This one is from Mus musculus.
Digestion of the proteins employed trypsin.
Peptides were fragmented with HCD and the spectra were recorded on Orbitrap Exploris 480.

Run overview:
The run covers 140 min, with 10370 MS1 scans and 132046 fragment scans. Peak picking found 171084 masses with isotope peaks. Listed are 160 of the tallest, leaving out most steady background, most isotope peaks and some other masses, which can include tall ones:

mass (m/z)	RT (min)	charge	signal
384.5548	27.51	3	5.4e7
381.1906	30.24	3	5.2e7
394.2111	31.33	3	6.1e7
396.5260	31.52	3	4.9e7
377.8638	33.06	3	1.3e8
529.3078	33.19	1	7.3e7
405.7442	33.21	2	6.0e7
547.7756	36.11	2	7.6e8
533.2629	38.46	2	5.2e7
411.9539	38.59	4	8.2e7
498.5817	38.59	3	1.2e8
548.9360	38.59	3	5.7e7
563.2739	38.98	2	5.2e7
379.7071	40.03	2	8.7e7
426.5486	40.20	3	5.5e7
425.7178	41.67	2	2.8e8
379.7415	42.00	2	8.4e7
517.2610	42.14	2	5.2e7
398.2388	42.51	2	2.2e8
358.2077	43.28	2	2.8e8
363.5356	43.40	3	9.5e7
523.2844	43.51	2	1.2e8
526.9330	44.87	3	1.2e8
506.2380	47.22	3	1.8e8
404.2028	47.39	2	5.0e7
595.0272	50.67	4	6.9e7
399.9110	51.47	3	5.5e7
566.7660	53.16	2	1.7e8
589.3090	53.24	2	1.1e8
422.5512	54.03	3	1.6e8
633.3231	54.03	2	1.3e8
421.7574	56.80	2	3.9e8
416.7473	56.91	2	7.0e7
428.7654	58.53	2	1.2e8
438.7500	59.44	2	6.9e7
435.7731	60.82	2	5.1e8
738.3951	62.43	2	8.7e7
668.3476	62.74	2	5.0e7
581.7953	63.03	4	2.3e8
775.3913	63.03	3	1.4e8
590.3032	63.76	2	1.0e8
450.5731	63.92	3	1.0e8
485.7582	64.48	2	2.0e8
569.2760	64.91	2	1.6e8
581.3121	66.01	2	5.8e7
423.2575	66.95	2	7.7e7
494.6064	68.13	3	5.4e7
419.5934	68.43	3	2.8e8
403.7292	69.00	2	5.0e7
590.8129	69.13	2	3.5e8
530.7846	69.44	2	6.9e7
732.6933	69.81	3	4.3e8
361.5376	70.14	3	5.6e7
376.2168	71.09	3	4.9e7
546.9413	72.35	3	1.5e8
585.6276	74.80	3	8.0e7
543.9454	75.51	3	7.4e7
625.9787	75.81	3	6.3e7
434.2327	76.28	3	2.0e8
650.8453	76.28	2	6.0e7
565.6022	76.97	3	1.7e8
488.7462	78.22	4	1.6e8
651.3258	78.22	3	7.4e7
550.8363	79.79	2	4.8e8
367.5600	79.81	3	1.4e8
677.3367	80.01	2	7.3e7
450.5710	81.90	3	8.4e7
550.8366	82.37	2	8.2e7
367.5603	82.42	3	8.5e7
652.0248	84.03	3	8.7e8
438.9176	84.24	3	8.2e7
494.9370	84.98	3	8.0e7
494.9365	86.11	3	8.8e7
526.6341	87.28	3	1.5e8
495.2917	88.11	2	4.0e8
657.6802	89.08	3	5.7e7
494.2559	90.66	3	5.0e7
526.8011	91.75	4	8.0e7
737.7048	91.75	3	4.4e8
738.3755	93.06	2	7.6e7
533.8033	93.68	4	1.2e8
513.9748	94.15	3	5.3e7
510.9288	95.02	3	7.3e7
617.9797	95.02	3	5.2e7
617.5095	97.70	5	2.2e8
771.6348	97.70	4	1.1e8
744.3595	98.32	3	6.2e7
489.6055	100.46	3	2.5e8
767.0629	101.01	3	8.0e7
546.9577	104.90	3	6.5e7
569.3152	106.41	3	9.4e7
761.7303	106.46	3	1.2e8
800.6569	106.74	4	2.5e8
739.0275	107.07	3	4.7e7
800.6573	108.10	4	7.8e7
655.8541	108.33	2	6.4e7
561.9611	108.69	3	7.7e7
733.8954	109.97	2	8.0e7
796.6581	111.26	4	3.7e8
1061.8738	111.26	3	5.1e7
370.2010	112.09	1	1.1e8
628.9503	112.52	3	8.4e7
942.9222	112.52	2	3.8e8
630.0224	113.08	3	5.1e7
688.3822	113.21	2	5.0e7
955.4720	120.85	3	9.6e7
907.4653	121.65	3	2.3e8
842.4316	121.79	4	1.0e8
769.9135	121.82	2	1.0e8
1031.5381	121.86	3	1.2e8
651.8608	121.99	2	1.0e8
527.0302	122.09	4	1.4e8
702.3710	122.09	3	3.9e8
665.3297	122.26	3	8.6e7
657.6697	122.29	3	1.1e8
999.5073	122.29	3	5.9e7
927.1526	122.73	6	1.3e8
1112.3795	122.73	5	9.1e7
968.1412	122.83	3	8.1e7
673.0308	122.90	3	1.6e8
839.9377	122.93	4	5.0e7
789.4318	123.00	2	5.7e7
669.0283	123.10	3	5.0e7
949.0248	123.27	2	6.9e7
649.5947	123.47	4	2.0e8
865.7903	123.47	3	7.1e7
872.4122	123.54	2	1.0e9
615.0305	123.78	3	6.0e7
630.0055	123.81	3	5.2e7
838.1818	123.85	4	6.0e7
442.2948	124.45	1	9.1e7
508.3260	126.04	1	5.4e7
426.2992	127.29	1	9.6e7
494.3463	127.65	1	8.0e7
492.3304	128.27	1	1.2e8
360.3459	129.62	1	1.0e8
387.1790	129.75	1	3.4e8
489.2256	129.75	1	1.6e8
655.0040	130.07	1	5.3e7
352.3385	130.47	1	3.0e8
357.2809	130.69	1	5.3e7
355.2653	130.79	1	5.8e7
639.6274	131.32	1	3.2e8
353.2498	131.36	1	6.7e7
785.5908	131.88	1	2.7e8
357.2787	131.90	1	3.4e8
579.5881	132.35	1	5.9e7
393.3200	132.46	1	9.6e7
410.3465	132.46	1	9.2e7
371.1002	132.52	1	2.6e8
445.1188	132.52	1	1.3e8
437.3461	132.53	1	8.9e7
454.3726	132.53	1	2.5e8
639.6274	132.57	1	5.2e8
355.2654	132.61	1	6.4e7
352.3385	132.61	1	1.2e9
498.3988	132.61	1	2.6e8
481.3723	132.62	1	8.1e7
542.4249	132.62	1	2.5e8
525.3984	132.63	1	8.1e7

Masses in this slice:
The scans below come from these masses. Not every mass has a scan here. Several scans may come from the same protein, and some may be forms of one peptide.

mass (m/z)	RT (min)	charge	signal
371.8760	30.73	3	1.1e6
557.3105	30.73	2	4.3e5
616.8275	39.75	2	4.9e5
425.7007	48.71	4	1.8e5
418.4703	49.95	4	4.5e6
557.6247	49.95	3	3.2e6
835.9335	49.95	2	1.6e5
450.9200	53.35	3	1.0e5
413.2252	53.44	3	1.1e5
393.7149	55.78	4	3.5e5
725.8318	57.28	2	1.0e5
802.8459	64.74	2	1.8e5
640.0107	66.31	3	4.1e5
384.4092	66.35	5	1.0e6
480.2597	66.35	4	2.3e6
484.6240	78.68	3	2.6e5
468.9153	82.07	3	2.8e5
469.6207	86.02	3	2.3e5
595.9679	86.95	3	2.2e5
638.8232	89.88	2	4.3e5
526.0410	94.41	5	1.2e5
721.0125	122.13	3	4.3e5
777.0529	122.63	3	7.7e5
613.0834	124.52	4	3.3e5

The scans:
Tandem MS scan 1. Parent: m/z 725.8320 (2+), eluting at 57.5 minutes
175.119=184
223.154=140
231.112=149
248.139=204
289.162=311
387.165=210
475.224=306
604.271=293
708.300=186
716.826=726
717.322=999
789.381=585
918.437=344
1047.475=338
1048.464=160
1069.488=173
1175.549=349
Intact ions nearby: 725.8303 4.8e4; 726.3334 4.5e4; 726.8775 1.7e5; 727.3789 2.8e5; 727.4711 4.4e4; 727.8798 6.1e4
Fragment assignments: 175.119 = y1 +R | 289.162 = y2 +N | 475.224 = y4 +GE | 604.271 = y5 +E | 789.381 = y7 +GK | 918.437 = y8 +E | 1047.475 = y9 +E | 1175.549 = y10 +Q | 387.165 = b3-NH3 | 248.139 = a2 | 716.826 = p-H2O(2+) | 717.322 = p-NH3(2+)
Top hit: QFQEEGKEGENR
Probability correct: 99%

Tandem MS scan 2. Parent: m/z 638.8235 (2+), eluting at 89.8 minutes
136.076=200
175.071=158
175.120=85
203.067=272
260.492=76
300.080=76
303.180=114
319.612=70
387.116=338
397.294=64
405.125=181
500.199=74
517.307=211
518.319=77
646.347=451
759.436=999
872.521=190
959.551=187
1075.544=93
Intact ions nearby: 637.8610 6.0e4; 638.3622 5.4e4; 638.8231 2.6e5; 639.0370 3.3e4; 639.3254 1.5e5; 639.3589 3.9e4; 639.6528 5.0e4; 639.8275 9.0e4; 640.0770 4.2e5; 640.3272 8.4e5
Fragment assignments: 175.120 = y1 +R | 303.180 = y2 +Q | 517.307 = y4 +TL | 646.347 = y5 +E | 759.436 = y6 +L | 872.521 = y7 +I | 959.551 = y8 +S | 203.067 = b2 +DS | 405.125 = b4 +DS | 300.080 = b3-H2O | 387.116 = b4-H2O | 500.199 = b5-H2O | 175.071 = a2
Top hit: DSDSILETLQR
Probability correct: 99%

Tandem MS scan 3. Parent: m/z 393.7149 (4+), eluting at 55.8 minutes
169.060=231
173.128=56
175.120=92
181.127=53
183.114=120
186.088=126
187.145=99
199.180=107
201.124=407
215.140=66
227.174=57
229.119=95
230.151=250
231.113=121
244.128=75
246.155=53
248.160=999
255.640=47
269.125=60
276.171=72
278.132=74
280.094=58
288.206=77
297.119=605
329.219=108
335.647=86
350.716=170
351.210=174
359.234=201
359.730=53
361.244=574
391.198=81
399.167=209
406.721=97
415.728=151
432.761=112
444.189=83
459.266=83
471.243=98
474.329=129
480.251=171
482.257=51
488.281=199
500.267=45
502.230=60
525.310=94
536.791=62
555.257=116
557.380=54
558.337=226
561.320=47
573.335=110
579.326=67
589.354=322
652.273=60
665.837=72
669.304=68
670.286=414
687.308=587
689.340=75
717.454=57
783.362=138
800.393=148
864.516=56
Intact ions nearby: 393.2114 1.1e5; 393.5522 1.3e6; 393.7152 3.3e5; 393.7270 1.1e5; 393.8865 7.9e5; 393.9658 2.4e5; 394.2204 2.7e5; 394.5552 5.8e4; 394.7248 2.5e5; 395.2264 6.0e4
Fragment assignments: 175.120 = y1 +R | 246.155 = y2 +A | 359.234 = y3 +I | 351.210 = y6(2+) +ARD | 415.728 = y7(2+) +E | 480.251 = y8(2+) +E | 536.791 = y9(2+) +L | 665.837 = y11(2+) +EE | 500.267 = b4 | 406.721 = y7-H2O(2+) | 471.243 = y8-H2O(2+) | 482.257 = b4-H2O
Top hit: LKEELEEARDIAR
Probability correct: 90%

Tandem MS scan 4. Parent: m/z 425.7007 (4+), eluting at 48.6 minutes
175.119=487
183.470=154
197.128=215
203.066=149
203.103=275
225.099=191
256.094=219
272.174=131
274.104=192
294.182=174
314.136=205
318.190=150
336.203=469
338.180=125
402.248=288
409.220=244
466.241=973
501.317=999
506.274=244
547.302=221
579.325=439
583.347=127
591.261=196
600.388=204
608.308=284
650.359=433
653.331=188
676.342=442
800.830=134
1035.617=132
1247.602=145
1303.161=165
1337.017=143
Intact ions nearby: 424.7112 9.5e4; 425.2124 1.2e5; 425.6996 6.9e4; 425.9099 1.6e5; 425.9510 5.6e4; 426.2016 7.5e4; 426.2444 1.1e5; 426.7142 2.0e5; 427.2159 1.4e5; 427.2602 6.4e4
Fragment assignments: 175.119 = y1 +R | 272.174 = y2 +P | 506.274 = y4 +SF | 225.099 = b2 +HS
Top hit: HSHPSDEKEFSFPR
Probability correct: 90%

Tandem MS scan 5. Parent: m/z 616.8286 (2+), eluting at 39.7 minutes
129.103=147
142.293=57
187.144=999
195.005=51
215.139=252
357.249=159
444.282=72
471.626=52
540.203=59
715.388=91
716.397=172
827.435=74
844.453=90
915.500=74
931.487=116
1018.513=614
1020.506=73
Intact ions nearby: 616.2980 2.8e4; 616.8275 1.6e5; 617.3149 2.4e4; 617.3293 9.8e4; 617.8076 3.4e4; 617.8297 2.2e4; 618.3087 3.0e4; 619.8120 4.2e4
Fragment assignments: 357.249 = y3 +PLK | 444.282 = y4 +S | 716.397 = y7 +GNT | 844.453 = y8 +Q | 931.487 = y9 +S | 1018.513 = y10 +S | 215.139 = b2 +TL | 129.103 = y1-H2O | 827.435 = y8-NH3 | 187.144 = a2
Top hit: TLSSQGNTSPLK
Probability correct: 99%

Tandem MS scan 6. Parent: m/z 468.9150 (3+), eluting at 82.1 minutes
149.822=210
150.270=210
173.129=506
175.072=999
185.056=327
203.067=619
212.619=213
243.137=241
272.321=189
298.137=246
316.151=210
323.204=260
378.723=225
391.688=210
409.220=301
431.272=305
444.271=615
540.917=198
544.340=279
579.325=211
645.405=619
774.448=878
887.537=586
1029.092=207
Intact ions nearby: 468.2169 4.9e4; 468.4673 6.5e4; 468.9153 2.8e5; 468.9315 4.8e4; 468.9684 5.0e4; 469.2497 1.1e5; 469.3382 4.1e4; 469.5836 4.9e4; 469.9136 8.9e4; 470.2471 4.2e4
Against scan 2, this peptide measures about 128.09 Da heavier. The peaks in common include scan 2's b2. Shifted by that mass: scan 2's y2 to 431.272 (y3 here), y4 to 645.405 (y5 here), y5 to 774.448 (y6 here), y6 to 887.537 (y7 here).
Fragment assignments: 431.272 = y3 +QRK | 645.405 = y5 +TL | 323.204 = y5(2+) | 774.448 = y6 +E | 887.537 = y7 +L | 444.271 = y7(2+) | 203.067 = b2 +DS | 378.723 = y6-H2O(2+) | 185.056 = b2-H2O | 175.072 = a2 | 243.137 = int LE | 316.151 = int DSI
Top hit: DSDSILETLQRK
Probability correct: 90%

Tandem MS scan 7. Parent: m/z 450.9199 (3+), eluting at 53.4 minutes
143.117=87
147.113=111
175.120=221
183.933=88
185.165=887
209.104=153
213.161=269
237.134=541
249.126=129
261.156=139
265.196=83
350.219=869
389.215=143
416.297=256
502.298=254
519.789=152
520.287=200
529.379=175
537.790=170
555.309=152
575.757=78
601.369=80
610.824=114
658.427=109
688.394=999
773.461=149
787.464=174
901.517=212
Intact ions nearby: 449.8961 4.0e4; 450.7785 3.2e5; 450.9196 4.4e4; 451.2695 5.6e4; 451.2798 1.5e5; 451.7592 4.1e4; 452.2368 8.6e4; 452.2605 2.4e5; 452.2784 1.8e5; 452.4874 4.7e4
Fragment assignments: 175.120 = y1 +R | 416.297 = y3 +LK | 529.379 = y4 +L | 265.196 = y4(2+) | 658.427 = y5 +E | 773.461 = y6 +D | 901.517 = y8 +GA | 519.789 = y9(2+) +H | 555.309 = y10(2+) +A | 610.824 = y11-NH3(2+)
Top hit: LQAHGADELLKR
Probability correct: 99%

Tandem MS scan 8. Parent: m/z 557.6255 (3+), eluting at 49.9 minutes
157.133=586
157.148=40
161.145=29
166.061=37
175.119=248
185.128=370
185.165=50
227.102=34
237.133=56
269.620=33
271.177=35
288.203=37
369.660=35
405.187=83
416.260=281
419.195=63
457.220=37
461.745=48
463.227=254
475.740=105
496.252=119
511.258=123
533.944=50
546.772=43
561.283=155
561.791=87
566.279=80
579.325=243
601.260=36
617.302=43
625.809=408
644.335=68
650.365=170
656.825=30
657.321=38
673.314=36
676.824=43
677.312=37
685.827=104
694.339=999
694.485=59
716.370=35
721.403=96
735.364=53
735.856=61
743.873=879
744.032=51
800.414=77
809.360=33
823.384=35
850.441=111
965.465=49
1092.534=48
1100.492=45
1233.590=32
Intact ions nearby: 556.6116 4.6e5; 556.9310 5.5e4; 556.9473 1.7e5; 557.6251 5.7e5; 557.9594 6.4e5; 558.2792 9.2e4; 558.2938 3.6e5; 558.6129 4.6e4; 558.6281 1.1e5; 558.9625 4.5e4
Fragment assignments: 175.119 = y1 +R | 288.203 = y2 +L | 416.260 = y4 +GA | 579.325 = y5 +Y | 650.365 = y6 +A | 721.403 = y7 +A | 850.441 = y8 +E | 965.465 = y9 +D | 561.283 = y10(2+) +R | 625.809 = y11(2+) +E | 694.339 = y12(2+) +H | 463.227 = y12(3+) | 743.873 = y13(2+) +V | 496.252 = y13(3+) | 800.414 = y14(2+) +L | 533.944 = y14(3+) | 185.128 = b2 +AL | 475.740 = b8(2+) | 511.258 = b9(2+) +A | 1092.534 = b10 +A | 546.772 = b10(2+) | 656.825 = b12(2+) +YG | 271.177 = y2-NH3 | 1233.590 = y11-NH3 | 617.302 = y11-NH3(2+) | 685.827 = y12-NH3(2+) | 735.364 = y13-NH3(2+) | 157.133 = a2 | 237.133 = int VH | 657.321 = b12(2+)+i
Top hit: ALVHERDEAAYGALR
Probability correct: 99%

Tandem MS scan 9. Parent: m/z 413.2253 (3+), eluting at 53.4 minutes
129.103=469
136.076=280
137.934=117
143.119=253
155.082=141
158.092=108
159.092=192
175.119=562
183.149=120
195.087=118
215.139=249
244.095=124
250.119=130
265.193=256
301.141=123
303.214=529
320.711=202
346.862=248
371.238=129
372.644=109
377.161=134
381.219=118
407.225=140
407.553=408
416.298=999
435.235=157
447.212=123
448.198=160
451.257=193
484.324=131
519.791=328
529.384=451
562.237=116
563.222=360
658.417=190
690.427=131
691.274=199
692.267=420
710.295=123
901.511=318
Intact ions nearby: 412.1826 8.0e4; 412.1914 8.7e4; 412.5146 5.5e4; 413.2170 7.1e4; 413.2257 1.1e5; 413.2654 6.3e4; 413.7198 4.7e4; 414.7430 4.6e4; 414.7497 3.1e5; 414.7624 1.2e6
Compared with scan 7, this peptide measures about 113.08 Da lighter. Shared peaks include that scan's y1, y3, y4, y4(2+), y5, y8 and y9(2+).
Fragment assignments: 175.119 = y1 +R | 303.214 = y2 +K | 416.298 = y3 +L | 529.384 = y4 +L | 265.193 = y4(2+) | 658.417 = y5 +E | 901.511 = y8 +GAD | 451.257 = y8(2+) | 519.791 = y9(2+) +H | 346.862 = y9(3+) | 158.092 = y1-NH3 | 320.711 = y5-H2O(2+) | 377.161 = b4-NH3 | 447.212 = b5-H2O | 448.198 = b5-NH3 | 562.237 = b6-H2O | 563.222 = b6-NH3 | 691.274 = b7-H2O | 692.267 = b7-NH3 | 407.225 = p-H2O(3+) | 407.553 = p-NH3(3+) | 195.087 = int HG | 244.095 = int GAD
Top hit: QAHGADELLKR
Probability correct: 99%

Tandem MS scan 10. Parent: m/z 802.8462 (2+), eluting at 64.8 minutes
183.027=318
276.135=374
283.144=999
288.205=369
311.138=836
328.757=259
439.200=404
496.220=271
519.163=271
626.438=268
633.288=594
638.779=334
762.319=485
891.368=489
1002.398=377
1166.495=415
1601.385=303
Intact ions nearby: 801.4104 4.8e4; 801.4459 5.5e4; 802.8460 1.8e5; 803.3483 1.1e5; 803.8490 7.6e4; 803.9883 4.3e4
Fragment assignments: 633.288 = y6 | 762.319 = y7 +E | 891.368 = y8 +E | 1166.495 = y10 +FQ | 311.138 = b2 +YF | 439.200 = b3 +Q | 1002.398 = y9-NH3 | 638.779 = y11-H2O(2+) | 283.144 = a2 | 276.135 = int FQ
Top hit: YFQFQEEGKEGEN
Probability correct: 90%

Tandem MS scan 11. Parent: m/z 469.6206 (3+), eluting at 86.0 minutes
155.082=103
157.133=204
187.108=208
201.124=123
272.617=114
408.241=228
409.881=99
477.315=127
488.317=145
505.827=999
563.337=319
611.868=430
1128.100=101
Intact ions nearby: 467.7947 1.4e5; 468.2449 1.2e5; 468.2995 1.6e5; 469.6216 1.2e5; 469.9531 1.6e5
Fragment assignments: 477.315 = y8(2+) | 505.827 = y9(2+) +G | 563.337 = y10(2+) +D | 611.868 = y11(2+) +P | 157.133 = a2 | 155.082 = int GP | 201.124 = int VT
Top hit: ALPDGPVTIVIRR
Probability correct: 90%

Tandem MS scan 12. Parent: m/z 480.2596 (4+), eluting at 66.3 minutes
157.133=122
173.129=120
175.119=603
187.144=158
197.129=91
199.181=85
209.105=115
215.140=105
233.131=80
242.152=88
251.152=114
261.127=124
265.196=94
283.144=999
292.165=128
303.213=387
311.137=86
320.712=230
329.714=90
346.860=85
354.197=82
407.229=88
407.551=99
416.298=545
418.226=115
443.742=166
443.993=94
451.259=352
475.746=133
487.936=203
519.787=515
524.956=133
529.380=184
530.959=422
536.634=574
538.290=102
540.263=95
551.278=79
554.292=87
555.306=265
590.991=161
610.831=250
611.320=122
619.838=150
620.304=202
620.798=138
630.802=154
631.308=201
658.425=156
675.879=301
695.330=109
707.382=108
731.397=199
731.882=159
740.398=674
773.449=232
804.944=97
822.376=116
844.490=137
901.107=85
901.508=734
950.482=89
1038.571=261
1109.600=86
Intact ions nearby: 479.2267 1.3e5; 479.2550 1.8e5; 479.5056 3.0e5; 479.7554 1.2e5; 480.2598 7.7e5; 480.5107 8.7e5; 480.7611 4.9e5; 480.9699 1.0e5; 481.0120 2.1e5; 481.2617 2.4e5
Against scan 7, this peptide measures about 567.27 Da heavier. The peaks in common include that scan's y3, y4, y4(2+), y5, y6, y8, y9(2+) and y10(2+).
Fragment assignments: 175.119 = y1 +R | 303.213 = y2 +K | 416.298 = y3 +L | 529.380 = y4 +L | 265.196 = y4(2+) | 658.425 = y5 +E | 329.714 = y5(2+) | 773.449 = y6 +D | 844.490 = y7 +A | 901.508 = y8 +G | 451.259 = y8(2+) | 1038.571 = y9 +H | 519.787 = y9(2+) | 346.860 = y9(3+) | 1109.600 = y10 +A | 555.306 = y10(2+) | 675.879 = y12(2+) +LQ | 740.398 = y13(2+) +E | 536.634 = y14(3+) +K | 590.991 = y15(3+) +Y | 311.137 = b2 +FY | 630.802 = b11(2+) | 695.330 = b12(2+) +E | 320.712 = y5-H2O(2+) | 610.831 = y11-NH3(2+) | 731.397 = y13-H2O(2+) | 731.882 = y13-NH3(2+) | 283.144 = a2 | 292.165 = int YK | 631.308 = b11(2+)+i
Top hit: FYKELQAHGADELLKR
Probability correct: 99%

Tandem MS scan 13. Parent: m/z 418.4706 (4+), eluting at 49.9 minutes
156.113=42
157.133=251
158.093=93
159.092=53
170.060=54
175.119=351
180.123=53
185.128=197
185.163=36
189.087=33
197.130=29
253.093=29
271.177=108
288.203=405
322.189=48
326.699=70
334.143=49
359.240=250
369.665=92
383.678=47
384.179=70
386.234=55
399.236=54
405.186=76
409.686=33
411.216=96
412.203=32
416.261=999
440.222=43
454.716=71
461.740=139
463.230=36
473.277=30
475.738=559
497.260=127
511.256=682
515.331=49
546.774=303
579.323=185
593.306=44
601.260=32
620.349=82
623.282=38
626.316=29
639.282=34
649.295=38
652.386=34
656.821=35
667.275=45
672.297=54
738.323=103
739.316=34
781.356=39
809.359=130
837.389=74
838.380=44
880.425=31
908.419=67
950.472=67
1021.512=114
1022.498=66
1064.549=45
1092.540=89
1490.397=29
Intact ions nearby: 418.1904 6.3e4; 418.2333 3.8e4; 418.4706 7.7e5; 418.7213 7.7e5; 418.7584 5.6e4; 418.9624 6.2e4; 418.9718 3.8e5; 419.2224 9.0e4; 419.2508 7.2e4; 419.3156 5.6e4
Same neutral mass as scan 8, at another charge and at about the same time. The peaks in common include that scan's b10, b10(2+), b12(2+), y1, y2, y4, y5 and y12(3+).
Fragment assignments: 175.119 = y1 +R | 288.203 = y2 +L | 359.240 = y3 +A | 180.123 = y3(2+) | 416.261 = y4 +G | 579.323 = y5 +Y | 463.230 = y12(3+) | 185.128 = b2 +AL | 411.216 = b7(2+) | 950.472 = b8 +E | 475.738 = b8(2+) | 1021.512 = b9 +A | 511.256 = b9(2+) | 1092.540 = b10 +A | 546.774 = b10(2+) | 656.821 = b12(2+) +YG | 158.093 = y1-NH3 | 271.177 = y2-NH3 | 399.236 = y4-NH3 | 157.133 = a2 | 1064.549 = a10
Top hit: ALVHERDEAAYGALR
Probability correct: 99%

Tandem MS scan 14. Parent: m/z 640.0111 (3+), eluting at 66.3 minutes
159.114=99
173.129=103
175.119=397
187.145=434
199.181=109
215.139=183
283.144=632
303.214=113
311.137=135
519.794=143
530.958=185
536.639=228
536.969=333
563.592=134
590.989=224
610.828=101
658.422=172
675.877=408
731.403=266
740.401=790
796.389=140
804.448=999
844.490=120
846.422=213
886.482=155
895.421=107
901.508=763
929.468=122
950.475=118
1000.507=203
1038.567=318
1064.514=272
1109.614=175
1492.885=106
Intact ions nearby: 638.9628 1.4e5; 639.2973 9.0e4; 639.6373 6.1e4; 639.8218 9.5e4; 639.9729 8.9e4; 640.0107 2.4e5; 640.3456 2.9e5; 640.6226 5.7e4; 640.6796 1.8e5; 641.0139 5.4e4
Same neutral mass as scan 12, in a different charge state and at about the same time. Recurring here: scan 12's y7, y8, y9, y9(2+), y10, y12(2+), y13(2+) and y15(3+).
Fragment assignments: 175.119 = y1 +R | 303.214 = y2 +K | 658.422 = y5 +ELL | 844.490 = y7 +AD | 901.508 = y8 +G | 1038.567 = y9 +H | 519.794 = y9(2+) | 1109.614 = y10 +A | 675.877 = y12(2+) +LQ | 740.401 = y13(2+) +E | 804.448 = y14(2+) +K | 590.989 = y15(3+) +Y | 311.137 = b2 +FY | 610.828 = y11-NH3(2+) | 731.403 = y13-H2O(2+) | 1000.507 = b8-NH3 | 283.144 = a2
Top hit: FYKELQAHGADELLKR
Probability correct: 99%

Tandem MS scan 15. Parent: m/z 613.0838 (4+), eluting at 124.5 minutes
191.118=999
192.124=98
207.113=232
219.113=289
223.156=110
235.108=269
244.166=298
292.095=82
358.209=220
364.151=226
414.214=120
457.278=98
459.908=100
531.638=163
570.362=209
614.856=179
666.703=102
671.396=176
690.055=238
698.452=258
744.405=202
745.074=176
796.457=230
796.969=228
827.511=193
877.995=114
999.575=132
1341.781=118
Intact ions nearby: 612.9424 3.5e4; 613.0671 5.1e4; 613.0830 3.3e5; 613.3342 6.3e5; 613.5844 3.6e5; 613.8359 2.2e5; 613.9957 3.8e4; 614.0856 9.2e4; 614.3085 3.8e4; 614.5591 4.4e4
Fragment assignments: 244.166 = y2 +PK | 358.209 = y3 +N | 457.278 = y4 +V | 570.362 = y5 +I | 698.452 = y6 +K | 827.511 = y7 +E | 614.856 = y11(2+) | 1341.781 = y12 +I | 671.396 = y12(2+) | 796.457 = y14(2+) +HI | 877.995 = y15(2+) +Y | 690.055 = y18(3+) +AEL | 744.405 = y19(3+) +Y | 219.113 = b2 +AF | 191.118 = a2 | 207.113 = int YA-CO | 235.108 = int YA | 364.151 = int YAE | 414.214 = int LYH
Top hit: AFYAELYHIISSNLEKIVNPK
Probability correct: 99%

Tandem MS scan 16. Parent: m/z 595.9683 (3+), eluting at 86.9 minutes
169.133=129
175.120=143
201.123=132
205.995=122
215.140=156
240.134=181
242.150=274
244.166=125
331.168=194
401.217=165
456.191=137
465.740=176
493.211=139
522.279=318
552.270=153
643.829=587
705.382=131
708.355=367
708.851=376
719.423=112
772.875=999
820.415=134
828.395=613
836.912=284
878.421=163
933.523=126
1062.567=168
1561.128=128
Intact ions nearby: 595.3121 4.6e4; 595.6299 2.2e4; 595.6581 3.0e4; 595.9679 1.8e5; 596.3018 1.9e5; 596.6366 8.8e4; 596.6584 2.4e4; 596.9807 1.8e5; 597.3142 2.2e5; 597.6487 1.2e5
Fragment assignments: 175.120 = y1 +R | 401.217 = y7(2+) | 465.740 = y8(2+) +E | 522.279 = y9(2+) +L | 643.829 = y11(2+) +GW | 708.355 = y12(2+) +E | 772.875 = y13(2+) +E | 836.912 = y14(2+) +Q | 242.150 = b2 +LQ | 828.395 = y14-NH3(2+) | 708.851 = y12(2+)+i
Top hit: LQEEGWLEGELNGRR
Probability correct: 99%

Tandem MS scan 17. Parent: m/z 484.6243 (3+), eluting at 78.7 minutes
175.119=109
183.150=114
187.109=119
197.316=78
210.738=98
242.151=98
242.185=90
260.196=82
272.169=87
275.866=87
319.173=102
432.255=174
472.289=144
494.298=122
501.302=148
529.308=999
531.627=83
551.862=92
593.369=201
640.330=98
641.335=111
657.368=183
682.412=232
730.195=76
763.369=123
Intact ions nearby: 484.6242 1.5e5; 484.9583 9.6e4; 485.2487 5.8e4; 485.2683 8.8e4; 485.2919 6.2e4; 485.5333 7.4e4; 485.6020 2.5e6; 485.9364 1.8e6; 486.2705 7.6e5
Fragment assignments: 175.119 = y1 +R | 319.173 = y3 +GS | 432.255 = y4 +L | 529.308 = y5 +P | 657.368 = y6 +Q | 682.412 = b6 | 242.151 = int LQ
Top hit: TEKPLILQPLGSR
Probability correct: 99%

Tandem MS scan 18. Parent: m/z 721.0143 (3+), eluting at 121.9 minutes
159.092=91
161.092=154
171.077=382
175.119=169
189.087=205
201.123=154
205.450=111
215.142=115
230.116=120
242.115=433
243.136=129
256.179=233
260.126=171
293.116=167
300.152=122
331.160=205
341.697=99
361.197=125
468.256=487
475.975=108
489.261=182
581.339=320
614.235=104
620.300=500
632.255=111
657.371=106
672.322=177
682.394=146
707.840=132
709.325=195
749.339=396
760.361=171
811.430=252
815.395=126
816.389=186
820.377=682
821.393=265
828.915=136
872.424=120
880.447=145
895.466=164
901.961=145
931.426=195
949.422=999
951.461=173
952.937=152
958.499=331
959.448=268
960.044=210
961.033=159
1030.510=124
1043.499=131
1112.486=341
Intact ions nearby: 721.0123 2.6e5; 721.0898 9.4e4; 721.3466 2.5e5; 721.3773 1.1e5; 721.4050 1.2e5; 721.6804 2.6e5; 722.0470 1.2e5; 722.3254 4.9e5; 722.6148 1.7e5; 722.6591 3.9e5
Fragment assignments: 709.325 = y6 | 959.448 = y8 +HL | 1030.510 = y9 +A | 816.389 = y14(2+) | 951.461 = y17(2+) +AAQ | 189.087 = b2 +TS | 260.126 = b3 +A | 331.160 = b4 +A | 201.123 = y2-NH3 | 895.466 = y8-CH4SO | 171.077 = b2-H2O | 242.115 = b3-H2O | 161.092 = a2 | 230.116 = int SAA
Top hit: TSAAAQLDELMAHLSEM(ox)QAK
Probability correct: 90%

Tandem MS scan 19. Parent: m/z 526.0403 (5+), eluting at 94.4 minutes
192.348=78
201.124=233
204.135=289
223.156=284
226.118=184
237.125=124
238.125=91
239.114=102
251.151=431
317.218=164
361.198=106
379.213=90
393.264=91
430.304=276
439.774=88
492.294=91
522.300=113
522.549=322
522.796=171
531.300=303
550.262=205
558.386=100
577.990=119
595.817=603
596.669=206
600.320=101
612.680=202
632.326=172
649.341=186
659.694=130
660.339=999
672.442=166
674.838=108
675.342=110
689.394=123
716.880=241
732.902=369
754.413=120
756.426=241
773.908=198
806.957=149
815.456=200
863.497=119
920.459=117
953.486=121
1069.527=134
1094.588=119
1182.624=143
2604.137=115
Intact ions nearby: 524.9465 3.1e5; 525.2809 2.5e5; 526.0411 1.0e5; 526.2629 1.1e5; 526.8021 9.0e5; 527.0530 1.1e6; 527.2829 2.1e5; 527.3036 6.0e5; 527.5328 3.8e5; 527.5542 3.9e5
Fragment assignments: none made
Top hit: none found

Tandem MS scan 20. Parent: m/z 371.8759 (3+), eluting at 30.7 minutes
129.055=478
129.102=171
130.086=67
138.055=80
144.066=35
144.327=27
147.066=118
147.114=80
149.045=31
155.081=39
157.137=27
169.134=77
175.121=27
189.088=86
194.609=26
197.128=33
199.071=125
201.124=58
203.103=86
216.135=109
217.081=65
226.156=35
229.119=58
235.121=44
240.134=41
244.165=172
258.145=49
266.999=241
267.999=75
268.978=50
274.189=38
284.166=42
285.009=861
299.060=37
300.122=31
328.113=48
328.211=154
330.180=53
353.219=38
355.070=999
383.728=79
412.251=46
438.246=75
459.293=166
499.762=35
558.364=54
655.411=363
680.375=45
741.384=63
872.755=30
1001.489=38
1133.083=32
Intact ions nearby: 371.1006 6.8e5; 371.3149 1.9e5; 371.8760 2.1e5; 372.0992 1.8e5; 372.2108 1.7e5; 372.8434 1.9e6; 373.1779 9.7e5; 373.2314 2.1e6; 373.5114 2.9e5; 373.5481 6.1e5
Fragment assignments: 147.114 = y1 +K | 244.165 = y2 +P | 459.293 = y4 +SK | 558.364 = y5 +V | 655.411 = y6 +P | 328.211 = y6(2+) | 229.119 = b2 +ID | 129.102 = y1-H2O | 130.086 = y1-NH3 | 226.156 = y2-H2O | 383.728 = y7-H2O(2+) | 201.124 = a2
Top hit: IDTEPVSKPK
Probability correct: 99%

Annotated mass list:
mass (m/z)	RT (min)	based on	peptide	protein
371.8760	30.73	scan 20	IDTEPVSKPK	Cd2ap
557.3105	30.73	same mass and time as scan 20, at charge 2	IDTEPVSKPK	Cd2ap
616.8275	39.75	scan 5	TLSSQGNTSPLK	Lpxn
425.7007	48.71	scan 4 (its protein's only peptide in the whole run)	HSHPSDEKEFSFPR	Slc4a2 (rests on one peptide)
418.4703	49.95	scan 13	ALVHERDEAAYGALR	Psme2
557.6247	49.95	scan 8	ALVHERDEAAYGALR	Psme2
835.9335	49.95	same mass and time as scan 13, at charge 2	ALVHERDEAAYGALR	Psme2
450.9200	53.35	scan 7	LQAHGADELLKR	Arpc2
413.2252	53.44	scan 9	QAHGADELLKR	Arpc2
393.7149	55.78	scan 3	LKEELEEARDIAR	Eif4g1
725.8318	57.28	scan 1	QFQEEGKEGENR	Arpc2
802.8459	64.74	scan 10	YFQFQEEGKEGEN	Arpc2
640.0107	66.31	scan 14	FYKELQAHGADELLKR	Arpc2
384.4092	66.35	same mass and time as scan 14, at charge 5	FYKELQAHGADELLKR	Arpc2
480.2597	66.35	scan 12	FYKELQAHGADELLKR	Arpc2
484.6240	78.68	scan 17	TEKPLILQPLGSR	Cd2ap
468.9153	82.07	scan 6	DSDSILETLQRK	Ndufv2
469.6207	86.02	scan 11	ALPDGPVTIVIRR	Il16
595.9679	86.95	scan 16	LQEEGWLEGELNGRR	Cd2ap
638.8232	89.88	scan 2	DSDSILETLQR	Ndufv2
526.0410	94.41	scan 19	unknown	-
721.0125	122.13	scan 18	TSAAAQLDELMAHLSEM(ox)QAK	Lpxn
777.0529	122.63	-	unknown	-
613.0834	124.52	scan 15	AFYAELYHIISSNLEKIVNPK	Psme2

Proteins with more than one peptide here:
- Scans 1, 7, 9, 10, 12 and 14: 5 peptides of Actin-related protein 2/3 complex subunit 2 (Arpc2, Q9CVB6). These scans cover residues 63-78 and 128-141 of its 300 residues.
- Scans 2 and 6: 2 peptides of NADH dehydrogenase [ubiquinone] flavoprotein 2, mitochondrial (Ndufv2, Q9D6J6). These scans cover residues 143-154 of its 248 residues.
- Scans 5 and 18: 2 peptides of Leupaxin (Lpxn, Q99N69). These scans cover residues 46-57 and 87-106 of its 386 residues.
- Scans 8, 13 and 15: 2 peptides of Proteasome activator complex subunit 2 (Psme2, P97372). These scans cover residues 189-203 and 211-231 of its 239 residues.
- Scans 16, 17 and 20: 3 peptides of CD2-associated protein (Cd2ap, Q9JLQ0). These scans cover residues 32-46, 241-253 and 437-446 of its 637 residues.